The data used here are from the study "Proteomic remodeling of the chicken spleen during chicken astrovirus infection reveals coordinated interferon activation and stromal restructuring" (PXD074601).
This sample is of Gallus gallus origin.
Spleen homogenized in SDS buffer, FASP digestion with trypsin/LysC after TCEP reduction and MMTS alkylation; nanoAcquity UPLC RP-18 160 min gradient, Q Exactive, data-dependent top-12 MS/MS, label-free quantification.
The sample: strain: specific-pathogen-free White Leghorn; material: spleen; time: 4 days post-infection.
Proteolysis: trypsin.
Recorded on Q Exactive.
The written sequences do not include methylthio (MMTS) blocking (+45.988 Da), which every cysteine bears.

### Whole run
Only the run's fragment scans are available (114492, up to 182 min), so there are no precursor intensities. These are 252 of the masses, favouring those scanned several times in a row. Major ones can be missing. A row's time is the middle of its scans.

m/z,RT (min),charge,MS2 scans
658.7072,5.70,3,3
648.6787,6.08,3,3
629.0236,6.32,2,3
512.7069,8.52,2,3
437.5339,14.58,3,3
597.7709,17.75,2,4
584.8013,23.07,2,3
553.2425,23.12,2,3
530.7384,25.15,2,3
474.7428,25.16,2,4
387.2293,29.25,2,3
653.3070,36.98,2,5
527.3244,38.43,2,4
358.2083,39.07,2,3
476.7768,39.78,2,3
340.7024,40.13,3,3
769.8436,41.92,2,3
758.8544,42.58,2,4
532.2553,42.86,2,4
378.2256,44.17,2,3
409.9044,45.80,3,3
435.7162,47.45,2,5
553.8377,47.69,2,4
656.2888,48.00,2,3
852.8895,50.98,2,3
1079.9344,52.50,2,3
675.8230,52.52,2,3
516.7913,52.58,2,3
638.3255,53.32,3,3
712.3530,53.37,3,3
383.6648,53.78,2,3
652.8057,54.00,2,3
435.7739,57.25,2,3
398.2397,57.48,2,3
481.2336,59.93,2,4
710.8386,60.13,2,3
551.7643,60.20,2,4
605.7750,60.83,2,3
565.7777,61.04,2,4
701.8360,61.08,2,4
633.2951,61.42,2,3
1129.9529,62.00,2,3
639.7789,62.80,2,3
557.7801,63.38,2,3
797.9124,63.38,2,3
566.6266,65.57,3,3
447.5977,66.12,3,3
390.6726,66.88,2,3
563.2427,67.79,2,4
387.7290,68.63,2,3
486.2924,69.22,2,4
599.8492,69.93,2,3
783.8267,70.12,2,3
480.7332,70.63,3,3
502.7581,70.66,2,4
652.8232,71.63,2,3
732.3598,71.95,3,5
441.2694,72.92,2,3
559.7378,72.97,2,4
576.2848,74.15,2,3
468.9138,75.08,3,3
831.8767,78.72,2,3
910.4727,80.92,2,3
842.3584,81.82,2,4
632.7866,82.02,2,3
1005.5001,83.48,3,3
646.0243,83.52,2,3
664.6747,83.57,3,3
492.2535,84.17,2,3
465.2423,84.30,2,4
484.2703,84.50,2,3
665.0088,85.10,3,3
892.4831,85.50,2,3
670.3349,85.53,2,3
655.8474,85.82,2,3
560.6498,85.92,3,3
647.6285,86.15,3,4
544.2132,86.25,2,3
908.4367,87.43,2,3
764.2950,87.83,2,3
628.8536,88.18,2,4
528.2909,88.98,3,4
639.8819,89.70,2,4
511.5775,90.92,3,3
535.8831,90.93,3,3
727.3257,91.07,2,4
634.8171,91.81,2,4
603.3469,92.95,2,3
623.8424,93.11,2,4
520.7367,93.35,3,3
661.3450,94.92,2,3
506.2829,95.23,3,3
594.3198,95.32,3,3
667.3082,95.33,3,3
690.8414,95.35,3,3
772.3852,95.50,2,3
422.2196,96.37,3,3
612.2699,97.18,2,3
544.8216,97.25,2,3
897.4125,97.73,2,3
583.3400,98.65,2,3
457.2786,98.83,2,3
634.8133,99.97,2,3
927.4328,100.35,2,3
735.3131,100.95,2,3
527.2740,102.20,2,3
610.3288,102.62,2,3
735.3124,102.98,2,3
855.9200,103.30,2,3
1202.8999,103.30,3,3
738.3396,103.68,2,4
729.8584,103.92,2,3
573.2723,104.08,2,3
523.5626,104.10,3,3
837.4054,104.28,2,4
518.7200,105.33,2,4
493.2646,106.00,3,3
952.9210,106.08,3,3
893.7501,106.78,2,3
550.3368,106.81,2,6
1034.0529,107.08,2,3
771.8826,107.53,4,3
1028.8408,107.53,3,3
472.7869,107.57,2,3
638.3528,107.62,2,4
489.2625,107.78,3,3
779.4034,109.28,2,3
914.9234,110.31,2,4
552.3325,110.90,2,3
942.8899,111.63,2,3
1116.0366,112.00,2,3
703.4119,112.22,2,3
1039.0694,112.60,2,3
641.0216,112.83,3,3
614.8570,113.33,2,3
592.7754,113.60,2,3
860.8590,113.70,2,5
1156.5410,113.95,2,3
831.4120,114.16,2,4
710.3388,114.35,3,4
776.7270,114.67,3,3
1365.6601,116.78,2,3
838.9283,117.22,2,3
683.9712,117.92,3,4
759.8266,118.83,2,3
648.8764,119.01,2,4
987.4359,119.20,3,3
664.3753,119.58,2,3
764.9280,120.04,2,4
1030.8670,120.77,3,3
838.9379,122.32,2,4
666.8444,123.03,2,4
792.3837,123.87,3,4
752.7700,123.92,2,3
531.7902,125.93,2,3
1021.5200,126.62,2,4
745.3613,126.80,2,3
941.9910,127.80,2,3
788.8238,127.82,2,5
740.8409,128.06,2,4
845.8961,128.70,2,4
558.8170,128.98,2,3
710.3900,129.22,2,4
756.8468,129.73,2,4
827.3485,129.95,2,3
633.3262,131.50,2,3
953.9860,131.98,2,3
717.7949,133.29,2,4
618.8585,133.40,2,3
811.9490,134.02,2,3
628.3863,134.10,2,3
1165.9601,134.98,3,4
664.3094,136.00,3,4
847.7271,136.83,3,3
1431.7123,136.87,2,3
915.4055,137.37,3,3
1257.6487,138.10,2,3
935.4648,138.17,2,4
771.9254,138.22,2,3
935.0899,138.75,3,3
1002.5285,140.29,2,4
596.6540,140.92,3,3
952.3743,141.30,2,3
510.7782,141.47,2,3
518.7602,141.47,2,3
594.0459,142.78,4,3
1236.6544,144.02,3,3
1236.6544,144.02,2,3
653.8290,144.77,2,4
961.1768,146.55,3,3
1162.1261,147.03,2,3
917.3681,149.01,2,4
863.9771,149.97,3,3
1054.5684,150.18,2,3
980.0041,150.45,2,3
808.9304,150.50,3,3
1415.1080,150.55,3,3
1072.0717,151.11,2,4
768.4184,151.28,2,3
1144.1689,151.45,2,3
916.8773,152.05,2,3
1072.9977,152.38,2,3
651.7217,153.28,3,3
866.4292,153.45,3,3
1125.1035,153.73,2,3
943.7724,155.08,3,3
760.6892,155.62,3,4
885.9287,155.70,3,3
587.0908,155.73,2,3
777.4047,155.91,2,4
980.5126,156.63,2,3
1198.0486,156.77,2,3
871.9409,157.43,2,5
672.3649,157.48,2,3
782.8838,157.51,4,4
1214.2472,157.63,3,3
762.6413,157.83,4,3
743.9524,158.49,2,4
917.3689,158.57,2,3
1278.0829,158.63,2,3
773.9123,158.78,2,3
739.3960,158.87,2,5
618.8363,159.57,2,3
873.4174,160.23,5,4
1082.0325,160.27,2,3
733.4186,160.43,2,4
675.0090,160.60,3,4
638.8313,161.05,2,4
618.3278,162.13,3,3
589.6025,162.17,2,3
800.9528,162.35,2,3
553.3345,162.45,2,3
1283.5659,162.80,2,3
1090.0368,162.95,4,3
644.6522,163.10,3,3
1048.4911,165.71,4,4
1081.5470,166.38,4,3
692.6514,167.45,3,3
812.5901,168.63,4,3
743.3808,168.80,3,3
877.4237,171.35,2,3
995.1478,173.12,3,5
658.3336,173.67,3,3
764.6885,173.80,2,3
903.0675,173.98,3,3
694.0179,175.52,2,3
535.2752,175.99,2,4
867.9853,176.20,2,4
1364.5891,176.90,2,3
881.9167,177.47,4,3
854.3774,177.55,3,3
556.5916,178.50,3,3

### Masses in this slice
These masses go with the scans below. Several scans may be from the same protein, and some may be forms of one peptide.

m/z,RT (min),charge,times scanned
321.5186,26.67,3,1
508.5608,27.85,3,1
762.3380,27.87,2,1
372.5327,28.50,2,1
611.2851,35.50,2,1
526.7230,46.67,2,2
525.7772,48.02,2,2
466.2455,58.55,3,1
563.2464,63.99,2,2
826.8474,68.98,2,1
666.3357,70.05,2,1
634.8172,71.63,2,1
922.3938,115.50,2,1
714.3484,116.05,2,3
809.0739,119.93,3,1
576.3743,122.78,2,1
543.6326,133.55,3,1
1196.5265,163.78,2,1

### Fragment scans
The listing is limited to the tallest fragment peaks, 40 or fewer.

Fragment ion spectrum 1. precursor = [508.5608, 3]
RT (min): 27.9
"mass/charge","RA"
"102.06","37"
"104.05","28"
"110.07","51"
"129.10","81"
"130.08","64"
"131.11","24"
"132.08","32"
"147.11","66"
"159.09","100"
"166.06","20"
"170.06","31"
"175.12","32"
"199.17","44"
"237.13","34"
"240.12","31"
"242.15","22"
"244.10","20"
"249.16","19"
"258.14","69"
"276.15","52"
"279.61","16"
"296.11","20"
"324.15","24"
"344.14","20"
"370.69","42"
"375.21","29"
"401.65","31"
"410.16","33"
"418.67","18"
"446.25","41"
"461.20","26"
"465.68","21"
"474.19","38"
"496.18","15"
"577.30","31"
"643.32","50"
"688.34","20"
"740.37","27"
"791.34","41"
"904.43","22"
Ranked matches:
1. WHHNEDQMAVEK (0.99)
Protein: Transaldolase (TALDO1, A0A1D5PC23)
Assignments:
102.06  immonium E
104.05  immonium M
110.07  immonium H
147.11  y1
159.09  immonium W
258.14  y2-H2O
276.15  y2
279.61  b4-NH3²⁺
324.15  b2
401.65  b6-NH3²⁺
410.16  b6²⁺
461.20  b3
465.68  b7-NH3²⁺
474.19  b7²⁺
496.18  int(HNED)
577.30  y5
688.34  y6-NH3

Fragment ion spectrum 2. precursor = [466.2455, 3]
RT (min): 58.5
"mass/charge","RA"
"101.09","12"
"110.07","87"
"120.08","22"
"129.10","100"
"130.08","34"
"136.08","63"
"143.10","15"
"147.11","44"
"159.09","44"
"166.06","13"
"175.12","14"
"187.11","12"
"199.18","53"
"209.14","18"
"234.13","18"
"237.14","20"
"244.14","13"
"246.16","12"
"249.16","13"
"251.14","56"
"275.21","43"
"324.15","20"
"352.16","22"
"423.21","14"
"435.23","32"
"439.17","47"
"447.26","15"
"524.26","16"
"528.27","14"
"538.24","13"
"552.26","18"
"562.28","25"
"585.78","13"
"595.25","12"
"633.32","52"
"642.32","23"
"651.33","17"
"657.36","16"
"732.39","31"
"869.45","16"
Ranked matches:
1. ILDWHVAN[Deamidated]GDKK (0.99)
Protein: Transaldolase (TALDO1, A0A1D5PC23)
Assignments:
110.07  immonium H
129.10  y1-H2O
147.11  y1
159.09  immonium W
187.11  y3-NH3²⁺
237.14  int(HV)
275.21  y2
324.15  int(WH)
435.23  y8²⁺
439.17  int(DWH)
447.26  y4
528.27  y9²⁺
538.24  int(DWHV)
552.26  int(LDWH)
562.28  y5
585.78  y10²⁺
633.32  y6
642.32  y11²⁺
732.39  y7
869.45  y8

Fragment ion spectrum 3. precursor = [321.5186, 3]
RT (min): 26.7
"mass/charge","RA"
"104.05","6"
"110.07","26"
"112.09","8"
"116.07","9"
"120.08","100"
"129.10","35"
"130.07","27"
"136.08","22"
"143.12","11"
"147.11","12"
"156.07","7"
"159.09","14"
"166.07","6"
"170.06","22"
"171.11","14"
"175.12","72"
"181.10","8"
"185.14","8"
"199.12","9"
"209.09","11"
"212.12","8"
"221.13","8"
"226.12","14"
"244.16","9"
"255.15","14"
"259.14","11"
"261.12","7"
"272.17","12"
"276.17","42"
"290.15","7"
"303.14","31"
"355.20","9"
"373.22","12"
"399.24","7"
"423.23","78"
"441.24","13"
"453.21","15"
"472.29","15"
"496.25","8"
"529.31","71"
Ranked matches:
1. NKPTVFTR (0.60)
Protein: pancreatic elastase (CELA1, A0A1D5PGJ4), if the peptide is right
Assignments:
112.09  immonium R-NH3
120.08  immonium F
130.07  y2-NH3²⁺
175.12  y1
212.12  y3²⁺
221.13  b4²⁺
259.14  y2-NH3
276.17  y2
423.23  y3
441.24  b4

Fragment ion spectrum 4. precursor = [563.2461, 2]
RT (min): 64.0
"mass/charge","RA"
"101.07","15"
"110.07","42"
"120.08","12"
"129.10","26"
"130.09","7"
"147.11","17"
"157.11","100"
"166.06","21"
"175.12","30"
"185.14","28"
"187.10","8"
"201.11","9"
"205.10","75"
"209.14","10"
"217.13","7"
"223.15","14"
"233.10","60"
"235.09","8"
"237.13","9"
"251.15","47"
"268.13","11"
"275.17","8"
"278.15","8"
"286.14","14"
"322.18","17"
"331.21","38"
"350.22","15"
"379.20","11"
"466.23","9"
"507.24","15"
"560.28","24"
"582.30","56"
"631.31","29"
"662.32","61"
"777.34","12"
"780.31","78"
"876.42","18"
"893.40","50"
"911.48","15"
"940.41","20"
Ranked matches:
1. TMICAGGDGVR (0.99)
Protein: pancreatic elastase (CELA1, A0A1D5PGJ4)
Assignments:
175.12  y1
205.10  a2
233.10  b2
331.21  y3
560.28  y6
631.31  y7
780.31  y8
893.40  y9

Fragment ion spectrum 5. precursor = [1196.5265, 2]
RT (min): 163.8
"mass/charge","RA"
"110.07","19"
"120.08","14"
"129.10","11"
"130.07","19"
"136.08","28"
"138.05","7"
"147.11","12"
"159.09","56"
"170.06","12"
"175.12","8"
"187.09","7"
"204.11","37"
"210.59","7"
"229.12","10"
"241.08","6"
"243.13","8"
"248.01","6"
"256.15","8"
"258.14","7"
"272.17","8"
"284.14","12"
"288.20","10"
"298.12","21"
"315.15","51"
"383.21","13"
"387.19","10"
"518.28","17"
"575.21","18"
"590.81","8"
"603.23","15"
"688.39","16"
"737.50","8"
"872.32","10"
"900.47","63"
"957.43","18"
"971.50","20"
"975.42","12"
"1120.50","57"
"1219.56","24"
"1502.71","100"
Ranked matches:
1. WQWDTGDPWVCAPDAVLEEK at M+1 (0.90)
Protein: N-sulfoglucosamine sulfohydrolase (SGSH, A0A8V1AHD9)
Assignments:
129.10  y1-H2O
147.11  y1
159.09  immonium W
243.13  int(LE)
256.15  int(PW-CO)
258.14  y2-H2O
284.14  int(PW)
298.12  b2-NH3
315.15  b2
383.21  int(PWV)
387.19  y3-H2O
518.28  y4
688.39  y6
872.32  b7-NH3
900.47  y8
971.50  y9
1120.50  y10
1219.56  y11
1502.71  y13

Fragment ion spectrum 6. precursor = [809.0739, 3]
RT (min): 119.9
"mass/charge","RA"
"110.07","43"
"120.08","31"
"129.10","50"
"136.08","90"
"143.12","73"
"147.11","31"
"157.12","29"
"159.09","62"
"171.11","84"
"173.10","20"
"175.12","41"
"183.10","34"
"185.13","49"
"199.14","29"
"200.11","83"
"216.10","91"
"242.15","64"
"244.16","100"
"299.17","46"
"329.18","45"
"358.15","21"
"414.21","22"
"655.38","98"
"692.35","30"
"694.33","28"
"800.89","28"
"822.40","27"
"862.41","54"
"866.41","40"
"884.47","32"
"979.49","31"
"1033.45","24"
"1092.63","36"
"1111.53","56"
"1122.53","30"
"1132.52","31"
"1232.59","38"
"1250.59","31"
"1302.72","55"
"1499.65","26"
Ranked matches:
1. TNLYWSGTAEPLLLSSPEHPGR (0.90)
Protein: N-sulfoglucosamine sulfohydrolase (SGSH, A0A8V1AHD9)
Assignments:
110.07  immonium H
136.08  immonium Y
159.09  immonium W
175.12  y1
216.10  b2
329.18  b3
692.35  y6
866.41  y8
979.49  y9
1302.72  y12

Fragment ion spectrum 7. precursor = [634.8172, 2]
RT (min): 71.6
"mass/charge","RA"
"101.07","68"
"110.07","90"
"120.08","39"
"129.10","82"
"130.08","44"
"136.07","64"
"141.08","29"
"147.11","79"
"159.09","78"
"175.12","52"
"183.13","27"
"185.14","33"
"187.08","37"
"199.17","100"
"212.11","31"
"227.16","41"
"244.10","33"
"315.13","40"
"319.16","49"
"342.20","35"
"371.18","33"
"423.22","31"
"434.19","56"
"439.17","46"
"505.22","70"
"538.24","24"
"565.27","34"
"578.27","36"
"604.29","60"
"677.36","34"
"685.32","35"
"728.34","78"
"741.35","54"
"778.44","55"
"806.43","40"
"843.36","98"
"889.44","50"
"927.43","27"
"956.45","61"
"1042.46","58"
Relative to scan 2, this peptide measures about 128.09 Da lighter. Shared peaks include scan 2's y1. Shifted by that mass: scan 2's y4 to 319.16 (y3 here), y5 to 434.19 (y4 here), y6 to 505.22 (y5 here), y7 to 604.29 (y6 here), y8 to 741.35 (y7 here).
Ranked matches:
1. ILDWHVAN[Deamidated]GDK (0.98)
Protein: Transaldolase (TALDO1, A0A1D5PC23)
Assignments:
110.07  immonium H
147.11  y1
319.16  y3
342.20  b3
371.18  y7²⁺
434.19  y4
439.17  int(DWH)
505.22  y5
538.24  int(DWHV)
578.27  y10²⁺
604.29  y6
741.35  y7
927.43  y8
1042.46  y9

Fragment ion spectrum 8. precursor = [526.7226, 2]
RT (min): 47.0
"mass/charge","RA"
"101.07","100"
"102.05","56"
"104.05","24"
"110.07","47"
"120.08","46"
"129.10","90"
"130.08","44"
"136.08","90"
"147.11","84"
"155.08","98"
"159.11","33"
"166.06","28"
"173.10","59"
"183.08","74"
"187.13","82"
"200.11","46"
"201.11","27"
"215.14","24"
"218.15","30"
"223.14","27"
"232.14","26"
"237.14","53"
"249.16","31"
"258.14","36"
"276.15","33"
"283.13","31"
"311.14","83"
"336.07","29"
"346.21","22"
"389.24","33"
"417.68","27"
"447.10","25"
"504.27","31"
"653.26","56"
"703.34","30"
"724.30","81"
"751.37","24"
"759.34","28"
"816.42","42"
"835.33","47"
Ranked matches:
1. EAQACDLEK (0.99)
Protein: Transaldolase (TALDO1, A0A1D5PC23)
Assignments:
101.07  immonium Q
102.05  a1
147.11  y1
183.08  b2-H2O
258.14  y2-H2O
276.15  y2
311.14  b3-H2O
389.24  y3
417.68  y7-H2O²⁺
504.27  y4
653.26  y5
724.30  y6
835.33  y7-NH3

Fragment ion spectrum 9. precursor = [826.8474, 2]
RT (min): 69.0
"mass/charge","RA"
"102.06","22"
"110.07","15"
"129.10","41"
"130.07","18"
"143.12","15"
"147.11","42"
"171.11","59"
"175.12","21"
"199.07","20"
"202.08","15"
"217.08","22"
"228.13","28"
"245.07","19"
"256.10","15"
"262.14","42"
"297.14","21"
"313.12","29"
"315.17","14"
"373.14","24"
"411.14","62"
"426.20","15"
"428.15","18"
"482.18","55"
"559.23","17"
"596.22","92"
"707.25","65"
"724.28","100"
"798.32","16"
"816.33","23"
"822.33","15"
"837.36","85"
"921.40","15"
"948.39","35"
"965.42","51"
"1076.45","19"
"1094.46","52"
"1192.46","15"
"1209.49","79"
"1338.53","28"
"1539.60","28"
Ranked matches:
1. LGGSEDEQIQNACDK (0.99)
Protein: Transaldolase (TALDO1, A0A1D5PC23)
Assignments:
102.06  immonium E
143.12  a2
147.11  y1
199.07  int(SE-H2O)
202.08  int(GGS)
217.08  int(SE)
228.13  b3
262.14  y2
315.17  b4
373.14  int(DEQ)
411.14  y3
426.20  b5-H2O
482.18  y4
559.23  b6
596.22  y5
707.25  y6-NH3
724.28  y6
798.32  b8-H2O
816.33  b8
837.36  y7
948.39  y8-NH3
965.42  y8
1076.45  y9-H2O
1094.46  y9
1192.46  y10-NH3
1209.49  y10
1338.53  y11
1539.60  y14

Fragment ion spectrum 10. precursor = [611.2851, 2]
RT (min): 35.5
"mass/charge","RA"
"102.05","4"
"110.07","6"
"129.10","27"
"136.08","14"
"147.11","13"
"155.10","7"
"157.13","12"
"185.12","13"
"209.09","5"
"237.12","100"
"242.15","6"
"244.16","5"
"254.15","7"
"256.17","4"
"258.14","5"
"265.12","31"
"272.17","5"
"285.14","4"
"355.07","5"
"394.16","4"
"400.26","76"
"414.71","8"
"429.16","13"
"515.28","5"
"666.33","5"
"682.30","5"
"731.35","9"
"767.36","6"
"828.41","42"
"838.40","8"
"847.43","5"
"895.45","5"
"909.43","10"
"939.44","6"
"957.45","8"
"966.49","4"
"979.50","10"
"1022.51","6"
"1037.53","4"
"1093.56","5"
Ranked matches:
1. TYEPSEDPGVK (0.99)
Protein: Transaldolase (TALDO1, A0A1D5PC23)
Assignments:
129.10  y1-H2O
136.08  immonium Y
147.11  y1
237.12  a2
254.15  int(PGV)
265.12  b2
394.16  b3
400.26  y4
414.71  y8²⁺
429.16  int(PSED)
515.28  y5
731.35  y7
828.41  y8
939.44  y9-H2O
957.45  y9

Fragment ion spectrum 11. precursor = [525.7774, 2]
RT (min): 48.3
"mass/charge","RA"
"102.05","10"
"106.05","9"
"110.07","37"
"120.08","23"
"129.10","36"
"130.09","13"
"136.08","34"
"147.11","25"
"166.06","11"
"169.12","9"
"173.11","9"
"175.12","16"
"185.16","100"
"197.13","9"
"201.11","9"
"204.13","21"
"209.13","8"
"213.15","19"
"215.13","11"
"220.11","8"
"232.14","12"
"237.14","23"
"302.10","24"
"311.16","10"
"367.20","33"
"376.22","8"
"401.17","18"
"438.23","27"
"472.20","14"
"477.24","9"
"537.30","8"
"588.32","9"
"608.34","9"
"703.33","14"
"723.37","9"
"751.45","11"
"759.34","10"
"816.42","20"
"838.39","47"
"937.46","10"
Ranked matches:
1. LVDDAVAYGK (0.99)
Protein: Transaldolase (TALDO1, A0A1D5PC23)
Assignments:
130.09  y1-NH3
136.08  immonium Y
147.11  y1
185.16  a2
204.13  y2
302.10  int(DDA)
367.20  y3
401.17  int(VDDA)
438.23  y4
537.30  y5
608.34  y6
723.37  y7
838.39  y8
937.46  y9

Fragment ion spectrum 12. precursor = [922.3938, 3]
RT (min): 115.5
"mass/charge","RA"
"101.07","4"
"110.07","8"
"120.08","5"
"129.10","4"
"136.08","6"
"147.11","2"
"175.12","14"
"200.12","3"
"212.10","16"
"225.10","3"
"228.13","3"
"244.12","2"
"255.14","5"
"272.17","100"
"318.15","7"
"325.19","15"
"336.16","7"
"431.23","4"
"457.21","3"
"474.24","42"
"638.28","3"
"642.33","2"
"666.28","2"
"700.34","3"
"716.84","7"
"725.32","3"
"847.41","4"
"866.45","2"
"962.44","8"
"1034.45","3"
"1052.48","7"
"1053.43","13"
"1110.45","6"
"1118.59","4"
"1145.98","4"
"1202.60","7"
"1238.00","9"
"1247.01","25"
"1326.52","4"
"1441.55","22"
Ranked matches:
1. DRWELFDCSQDPTESHNLASDPR at M+1 (0.90)
Protein: N-sulfoglucosamine sulfohydrolase (SGSH, A0A8V1AHD9)
Assignments:
101.07  immonium Q
110.07  immonium H
120.08  immonium F
175.12  y1
228.13  int(NL)
272.17  y2
666.28  int(PTESHN)
700.34  b5
847.41  b6
962.44  b7
1110.45  b18²⁺
1145.98  b19²⁺
1238.00  b21-H2O²⁺
1247.01  b21²⁺
1326.52  b10
1441.55  b11

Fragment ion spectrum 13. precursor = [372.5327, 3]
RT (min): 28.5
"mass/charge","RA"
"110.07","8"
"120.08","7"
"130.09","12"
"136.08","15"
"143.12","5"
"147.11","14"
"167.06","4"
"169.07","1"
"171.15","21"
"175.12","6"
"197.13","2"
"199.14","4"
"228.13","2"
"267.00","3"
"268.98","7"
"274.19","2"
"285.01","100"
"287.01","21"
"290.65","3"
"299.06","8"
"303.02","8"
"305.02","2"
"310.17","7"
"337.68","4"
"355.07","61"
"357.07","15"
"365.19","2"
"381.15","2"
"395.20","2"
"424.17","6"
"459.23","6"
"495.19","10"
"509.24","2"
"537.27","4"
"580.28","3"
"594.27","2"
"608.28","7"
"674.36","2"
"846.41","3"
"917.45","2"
Ranked matches:
1. VVAGDHNIYK (0.99)
Protein: pancreatic elastase (CELA1, A0A1D5PGJ4)
Assignments:
110.07  immonium H
130.09  y1-NH3
136.08  immonium Y
147.11  y1
199.14  b2
337.68  y5²⁺
395.20  y6²⁺
459.23  y8²⁺
674.36  y5
846.41  y7
917.45  y8

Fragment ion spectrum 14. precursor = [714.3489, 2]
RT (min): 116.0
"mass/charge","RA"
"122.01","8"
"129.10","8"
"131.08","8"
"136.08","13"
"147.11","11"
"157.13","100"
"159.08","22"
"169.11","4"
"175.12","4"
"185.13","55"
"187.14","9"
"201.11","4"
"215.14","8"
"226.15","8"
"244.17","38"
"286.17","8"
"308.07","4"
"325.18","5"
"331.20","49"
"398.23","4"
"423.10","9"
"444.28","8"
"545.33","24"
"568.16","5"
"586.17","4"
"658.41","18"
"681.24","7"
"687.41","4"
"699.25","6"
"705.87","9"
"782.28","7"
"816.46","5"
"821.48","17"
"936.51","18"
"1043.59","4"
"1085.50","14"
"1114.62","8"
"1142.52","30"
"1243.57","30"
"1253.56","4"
Ranked matches:
1. ALTGCDYLTISPK (0.99)
Protein: Transaldolase (TALDO1, A0A1D5PC23)
Assignments:
136.08  immonium Y
147.11  y1
157.13  a2
159.08  int(TG)
185.13  b2
215.14  int(LT)
244.17  y2
308.07  int(TGC)
331.20  y3
423.10  int(TGCD)
444.28  y4
545.33  y5
658.41  y6
821.48  y7
936.51  y8
1085.50  y9
1142.52  y10
1243.57  y11

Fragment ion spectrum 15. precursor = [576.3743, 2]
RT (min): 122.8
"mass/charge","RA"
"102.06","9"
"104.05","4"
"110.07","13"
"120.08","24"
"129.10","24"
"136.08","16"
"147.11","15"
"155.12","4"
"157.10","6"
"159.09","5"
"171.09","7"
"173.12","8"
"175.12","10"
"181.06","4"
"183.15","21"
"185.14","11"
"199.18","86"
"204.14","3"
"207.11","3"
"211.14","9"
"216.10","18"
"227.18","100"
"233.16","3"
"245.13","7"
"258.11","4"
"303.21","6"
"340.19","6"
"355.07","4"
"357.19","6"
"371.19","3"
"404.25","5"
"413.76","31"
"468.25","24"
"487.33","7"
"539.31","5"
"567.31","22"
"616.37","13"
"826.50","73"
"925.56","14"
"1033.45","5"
Ranked matches:
1. ILVPIEQVLK (0.99)
Protein: Heat shock 70 kDa protein 13 (HSPA13, A0A8V0XPG2)
Assignments:
102.06  immonium E
147.11  y1
227.18  b2
340.19  int(PIE)
371.19  int(IEQ)
413.76  y7²⁺
468.25  int(PIEQ)
487.33  y4
567.31  int(PIEQV)
616.37  y5
826.50  y7

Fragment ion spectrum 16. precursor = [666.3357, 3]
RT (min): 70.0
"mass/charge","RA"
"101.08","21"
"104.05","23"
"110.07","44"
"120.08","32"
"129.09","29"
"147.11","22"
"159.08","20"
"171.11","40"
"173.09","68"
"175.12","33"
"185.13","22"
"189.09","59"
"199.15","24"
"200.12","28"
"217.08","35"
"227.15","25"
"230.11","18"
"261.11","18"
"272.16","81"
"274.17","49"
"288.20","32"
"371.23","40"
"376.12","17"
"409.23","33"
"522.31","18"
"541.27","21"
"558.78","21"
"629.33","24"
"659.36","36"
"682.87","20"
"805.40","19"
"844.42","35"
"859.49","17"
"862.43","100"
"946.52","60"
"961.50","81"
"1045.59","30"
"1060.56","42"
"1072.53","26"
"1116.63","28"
Ranked matches:
1. SEGTEQTFAVSSIHIHPR at M+1 (0.99)
Protein: pancreatic elastase (CELA1, A0A1D5PGJ4)
Assignments:
110.07  immonium H
120.08  immonium F
175.12  y1
189.09  a2
217.08  b2
409.23  y3
522.31  y4
682.87  y12²⁺
859.49  y7
946.52  y8
1045.59  y9
1116.63  y10

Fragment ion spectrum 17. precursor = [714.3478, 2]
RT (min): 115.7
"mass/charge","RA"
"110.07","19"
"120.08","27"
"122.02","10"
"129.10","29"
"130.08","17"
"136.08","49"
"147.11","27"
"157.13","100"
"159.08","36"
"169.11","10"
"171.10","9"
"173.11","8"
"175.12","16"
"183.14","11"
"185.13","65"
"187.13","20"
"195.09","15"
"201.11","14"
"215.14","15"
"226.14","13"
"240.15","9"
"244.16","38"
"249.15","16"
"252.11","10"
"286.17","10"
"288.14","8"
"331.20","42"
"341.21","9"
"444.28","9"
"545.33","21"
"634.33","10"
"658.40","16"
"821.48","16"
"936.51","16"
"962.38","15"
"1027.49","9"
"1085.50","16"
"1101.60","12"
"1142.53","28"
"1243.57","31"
The same precursor as scan 14 and at about the same time. Recurring here: scan 14's y4, y5, y6, y7, y8, y9, y10 and y11.
Ranked matches:
1. ALTGCDYLTISPK (0.99)
Protein: Transaldolase (TALDO1, A0A1D5PC23)
Assignments:
136.08  immonium Y
147.11  y1
157.13  a2
185.13  b2
215.14  int(LT)
244.16  y2
331.20  y3
444.28  y4
545.33  y5
658.40  y6
821.48  y7
936.51  y8
1085.50  y9
1142.53  y10
1243.57  y11

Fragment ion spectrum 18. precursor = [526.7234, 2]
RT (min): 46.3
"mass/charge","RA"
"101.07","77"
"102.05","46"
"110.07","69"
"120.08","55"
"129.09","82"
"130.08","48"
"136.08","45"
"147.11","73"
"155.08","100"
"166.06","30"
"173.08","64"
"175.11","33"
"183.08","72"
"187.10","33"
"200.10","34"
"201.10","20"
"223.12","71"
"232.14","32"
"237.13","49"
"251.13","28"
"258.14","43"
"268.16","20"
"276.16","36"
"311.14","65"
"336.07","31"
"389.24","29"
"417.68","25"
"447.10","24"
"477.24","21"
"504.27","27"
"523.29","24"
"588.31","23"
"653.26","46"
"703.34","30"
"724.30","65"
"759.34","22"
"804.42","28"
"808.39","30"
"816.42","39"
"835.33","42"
The same precursor as scan 8. The peaks in common include that scan's y1, y2, y3, y4, y5 and y6.
Ranked matches:
1. EAQACDLEK (0.99)
Protein: Transaldolase (TALDO1, A0A1D5PC23)
Assignments:
102.05  a1
147.11  y1
258.14  y2-H2O
276.16  y2
311.14  b3-H2O
389.24  y3
417.68  y7-H2O²⁺
504.27  y4
653.26  y5
724.30  y6
835.33  y7-NH3

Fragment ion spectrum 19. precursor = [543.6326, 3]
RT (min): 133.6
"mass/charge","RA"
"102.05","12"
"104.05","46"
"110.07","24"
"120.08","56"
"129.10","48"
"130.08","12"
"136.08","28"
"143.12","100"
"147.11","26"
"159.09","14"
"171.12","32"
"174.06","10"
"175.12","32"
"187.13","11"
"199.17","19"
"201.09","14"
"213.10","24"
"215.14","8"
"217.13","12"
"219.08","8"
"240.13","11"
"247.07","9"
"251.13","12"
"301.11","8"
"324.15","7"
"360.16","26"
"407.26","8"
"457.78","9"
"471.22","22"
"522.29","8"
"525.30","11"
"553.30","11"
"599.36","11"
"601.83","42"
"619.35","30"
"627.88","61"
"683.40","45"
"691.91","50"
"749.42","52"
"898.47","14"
Ranked matches:
1. MDQGIGLVLEELRR (0.90)
Protein: N-sulfoglucosamine sulfohydrolase (SGSH, A0A8V1AHD9)
Assignments:
102.05  immonium E
104.05  immonium M
175.12  y1
219.08  a2
247.07  b2
301.11  int(DQG)
457.78  y7²⁺
599.36  y10²⁺
627.88  y11²⁺
683.40  y12-NH3²⁺
691.91  y12²⁺
749.42  y13²⁺

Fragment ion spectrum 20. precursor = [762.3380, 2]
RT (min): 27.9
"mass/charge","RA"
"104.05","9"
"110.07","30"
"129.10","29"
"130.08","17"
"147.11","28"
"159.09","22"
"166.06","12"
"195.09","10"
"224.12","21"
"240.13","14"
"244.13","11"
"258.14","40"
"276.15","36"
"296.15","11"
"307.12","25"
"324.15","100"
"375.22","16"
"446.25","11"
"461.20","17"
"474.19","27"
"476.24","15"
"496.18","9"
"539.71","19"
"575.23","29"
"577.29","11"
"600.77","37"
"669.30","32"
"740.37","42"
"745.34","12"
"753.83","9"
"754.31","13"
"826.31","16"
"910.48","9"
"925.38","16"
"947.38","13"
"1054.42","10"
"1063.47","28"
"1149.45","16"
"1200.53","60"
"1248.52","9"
The same neutral mass as scan 1, at another charge and at about the same time. Recurring here: scan 1's b2, b3, b7²⁺, y1 and y2.
Ranked matches:
1. WHHNEDQMAVEK (0.99)
Protein: Transaldolase (TALDO1, A0A1D5PC23)
Assignments:
104.05  immonium M
110.07  immonium H
129.10  y1-H2O
147.11  y1
159.09  immonium W
258.14  y2-H2O
276.15  y2
296.15  a2
324.15  b2
461.20  b3
474.19  b7²⁺
496.18  int(HNED)
539.71  b8²⁺
575.23  b9²⁺
600.77  y10²⁺
669.30  y11²⁺
753.83  precursor-NH3²⁺
947.38  b7
1063.47  y9
1149.45  b9
1200.53  y10
1248.52  b10

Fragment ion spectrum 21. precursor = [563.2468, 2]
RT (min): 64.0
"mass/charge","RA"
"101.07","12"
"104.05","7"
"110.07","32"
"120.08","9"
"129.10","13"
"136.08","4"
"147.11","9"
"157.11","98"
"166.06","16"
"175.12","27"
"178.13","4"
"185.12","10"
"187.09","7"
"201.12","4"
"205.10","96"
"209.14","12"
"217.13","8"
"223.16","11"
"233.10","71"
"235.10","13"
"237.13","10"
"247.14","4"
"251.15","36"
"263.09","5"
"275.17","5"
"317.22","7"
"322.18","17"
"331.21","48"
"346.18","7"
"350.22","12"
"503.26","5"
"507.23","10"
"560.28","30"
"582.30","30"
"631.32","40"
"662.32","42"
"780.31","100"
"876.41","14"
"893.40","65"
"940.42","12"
Same precursor as scan 4 and at about the same time. Recurring here: that scan's b2, y1, y3, y6, y7, y8 and y9.
Ranked matches:
1. TMICAGGDGVR (0.99)
Protein: pancreatic elastase (CELA1, A0A1D5PGJ4)
Assignments:
104.05  immonium M
175.12  y1
205.10  a2
233.10  b2
263.09  int(IC)
331.21  y3
346.18  b3
503.26  y5
560.28  y6
631.32  y7
780.31  y8
893.40  y9

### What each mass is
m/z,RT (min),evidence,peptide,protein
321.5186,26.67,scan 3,NKPTVFTR (uncertain),"CELA1, if the peptide is right"
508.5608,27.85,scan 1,WHHNEDQMAVEK,TALDO1
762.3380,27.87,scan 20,WHHNEDQMAVEK,TALDO1
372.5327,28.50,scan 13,VVAGDHNIYK,CELA1
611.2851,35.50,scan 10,TYEPSEDPGVK,TALDO1
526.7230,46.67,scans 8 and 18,EAQACDLEK,TALDO1
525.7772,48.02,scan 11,LVDDAVAYGK,TALDO1
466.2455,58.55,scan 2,ILDWHVAN[Deamidated]GDKK,TALDO1
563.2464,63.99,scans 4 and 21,TMICAGGDGVR,CELA1
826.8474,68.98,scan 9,LGGSEDEQIQNACDK,TALDO1
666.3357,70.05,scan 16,SEGTEQTFAVSSIHIHPR at M+1,CELA1
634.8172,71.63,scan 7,ILDWHVAN[Deamidated]GDK,TALDO1
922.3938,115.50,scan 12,DRWELFDCSQDPTESHNLASDPR at M+1,SGSH
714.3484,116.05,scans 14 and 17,ALTGCDYLTISPK,TALDO1
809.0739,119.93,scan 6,TNLYWSGTAEPLLLSSPEHPGR,SGSH
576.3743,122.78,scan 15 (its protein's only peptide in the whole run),ILVPIEQVLK,HSPA13 (rests on one peptide)
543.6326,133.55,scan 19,MDQGIGLVLEELRR,SGSH
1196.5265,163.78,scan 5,WQWDTGDPWVCAPDAVLEEK at M+1,SGSH

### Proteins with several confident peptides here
- Scans 1, 2, 7, 8, 9, 10, 11, 14, 17, 18 and 20: 8 peptides of Transaldolase (TALDO1, A0A1D5PC23). These scans cover residues 61-70, 72-86, 193-215, 246-258, 278-286 and 296-307 of its 337 residues.
- Scans 4, 13, 16 and 21: 3 peptides of pancreatic elastase (CELA1, A0A1D5PGJ4). These scans cover residues 81-108 and 197-207 of its 264 residues. Scan 3 may belong here too.
- Scans 5, 6, 12 and 19: 4 peptides of N-sulfoglucosamine sulfohydrolase (SGSH, A0A8V1AHD9). These scans cover residues 320-333, 357-378, 508-530 and 545-564 of its 576 residues.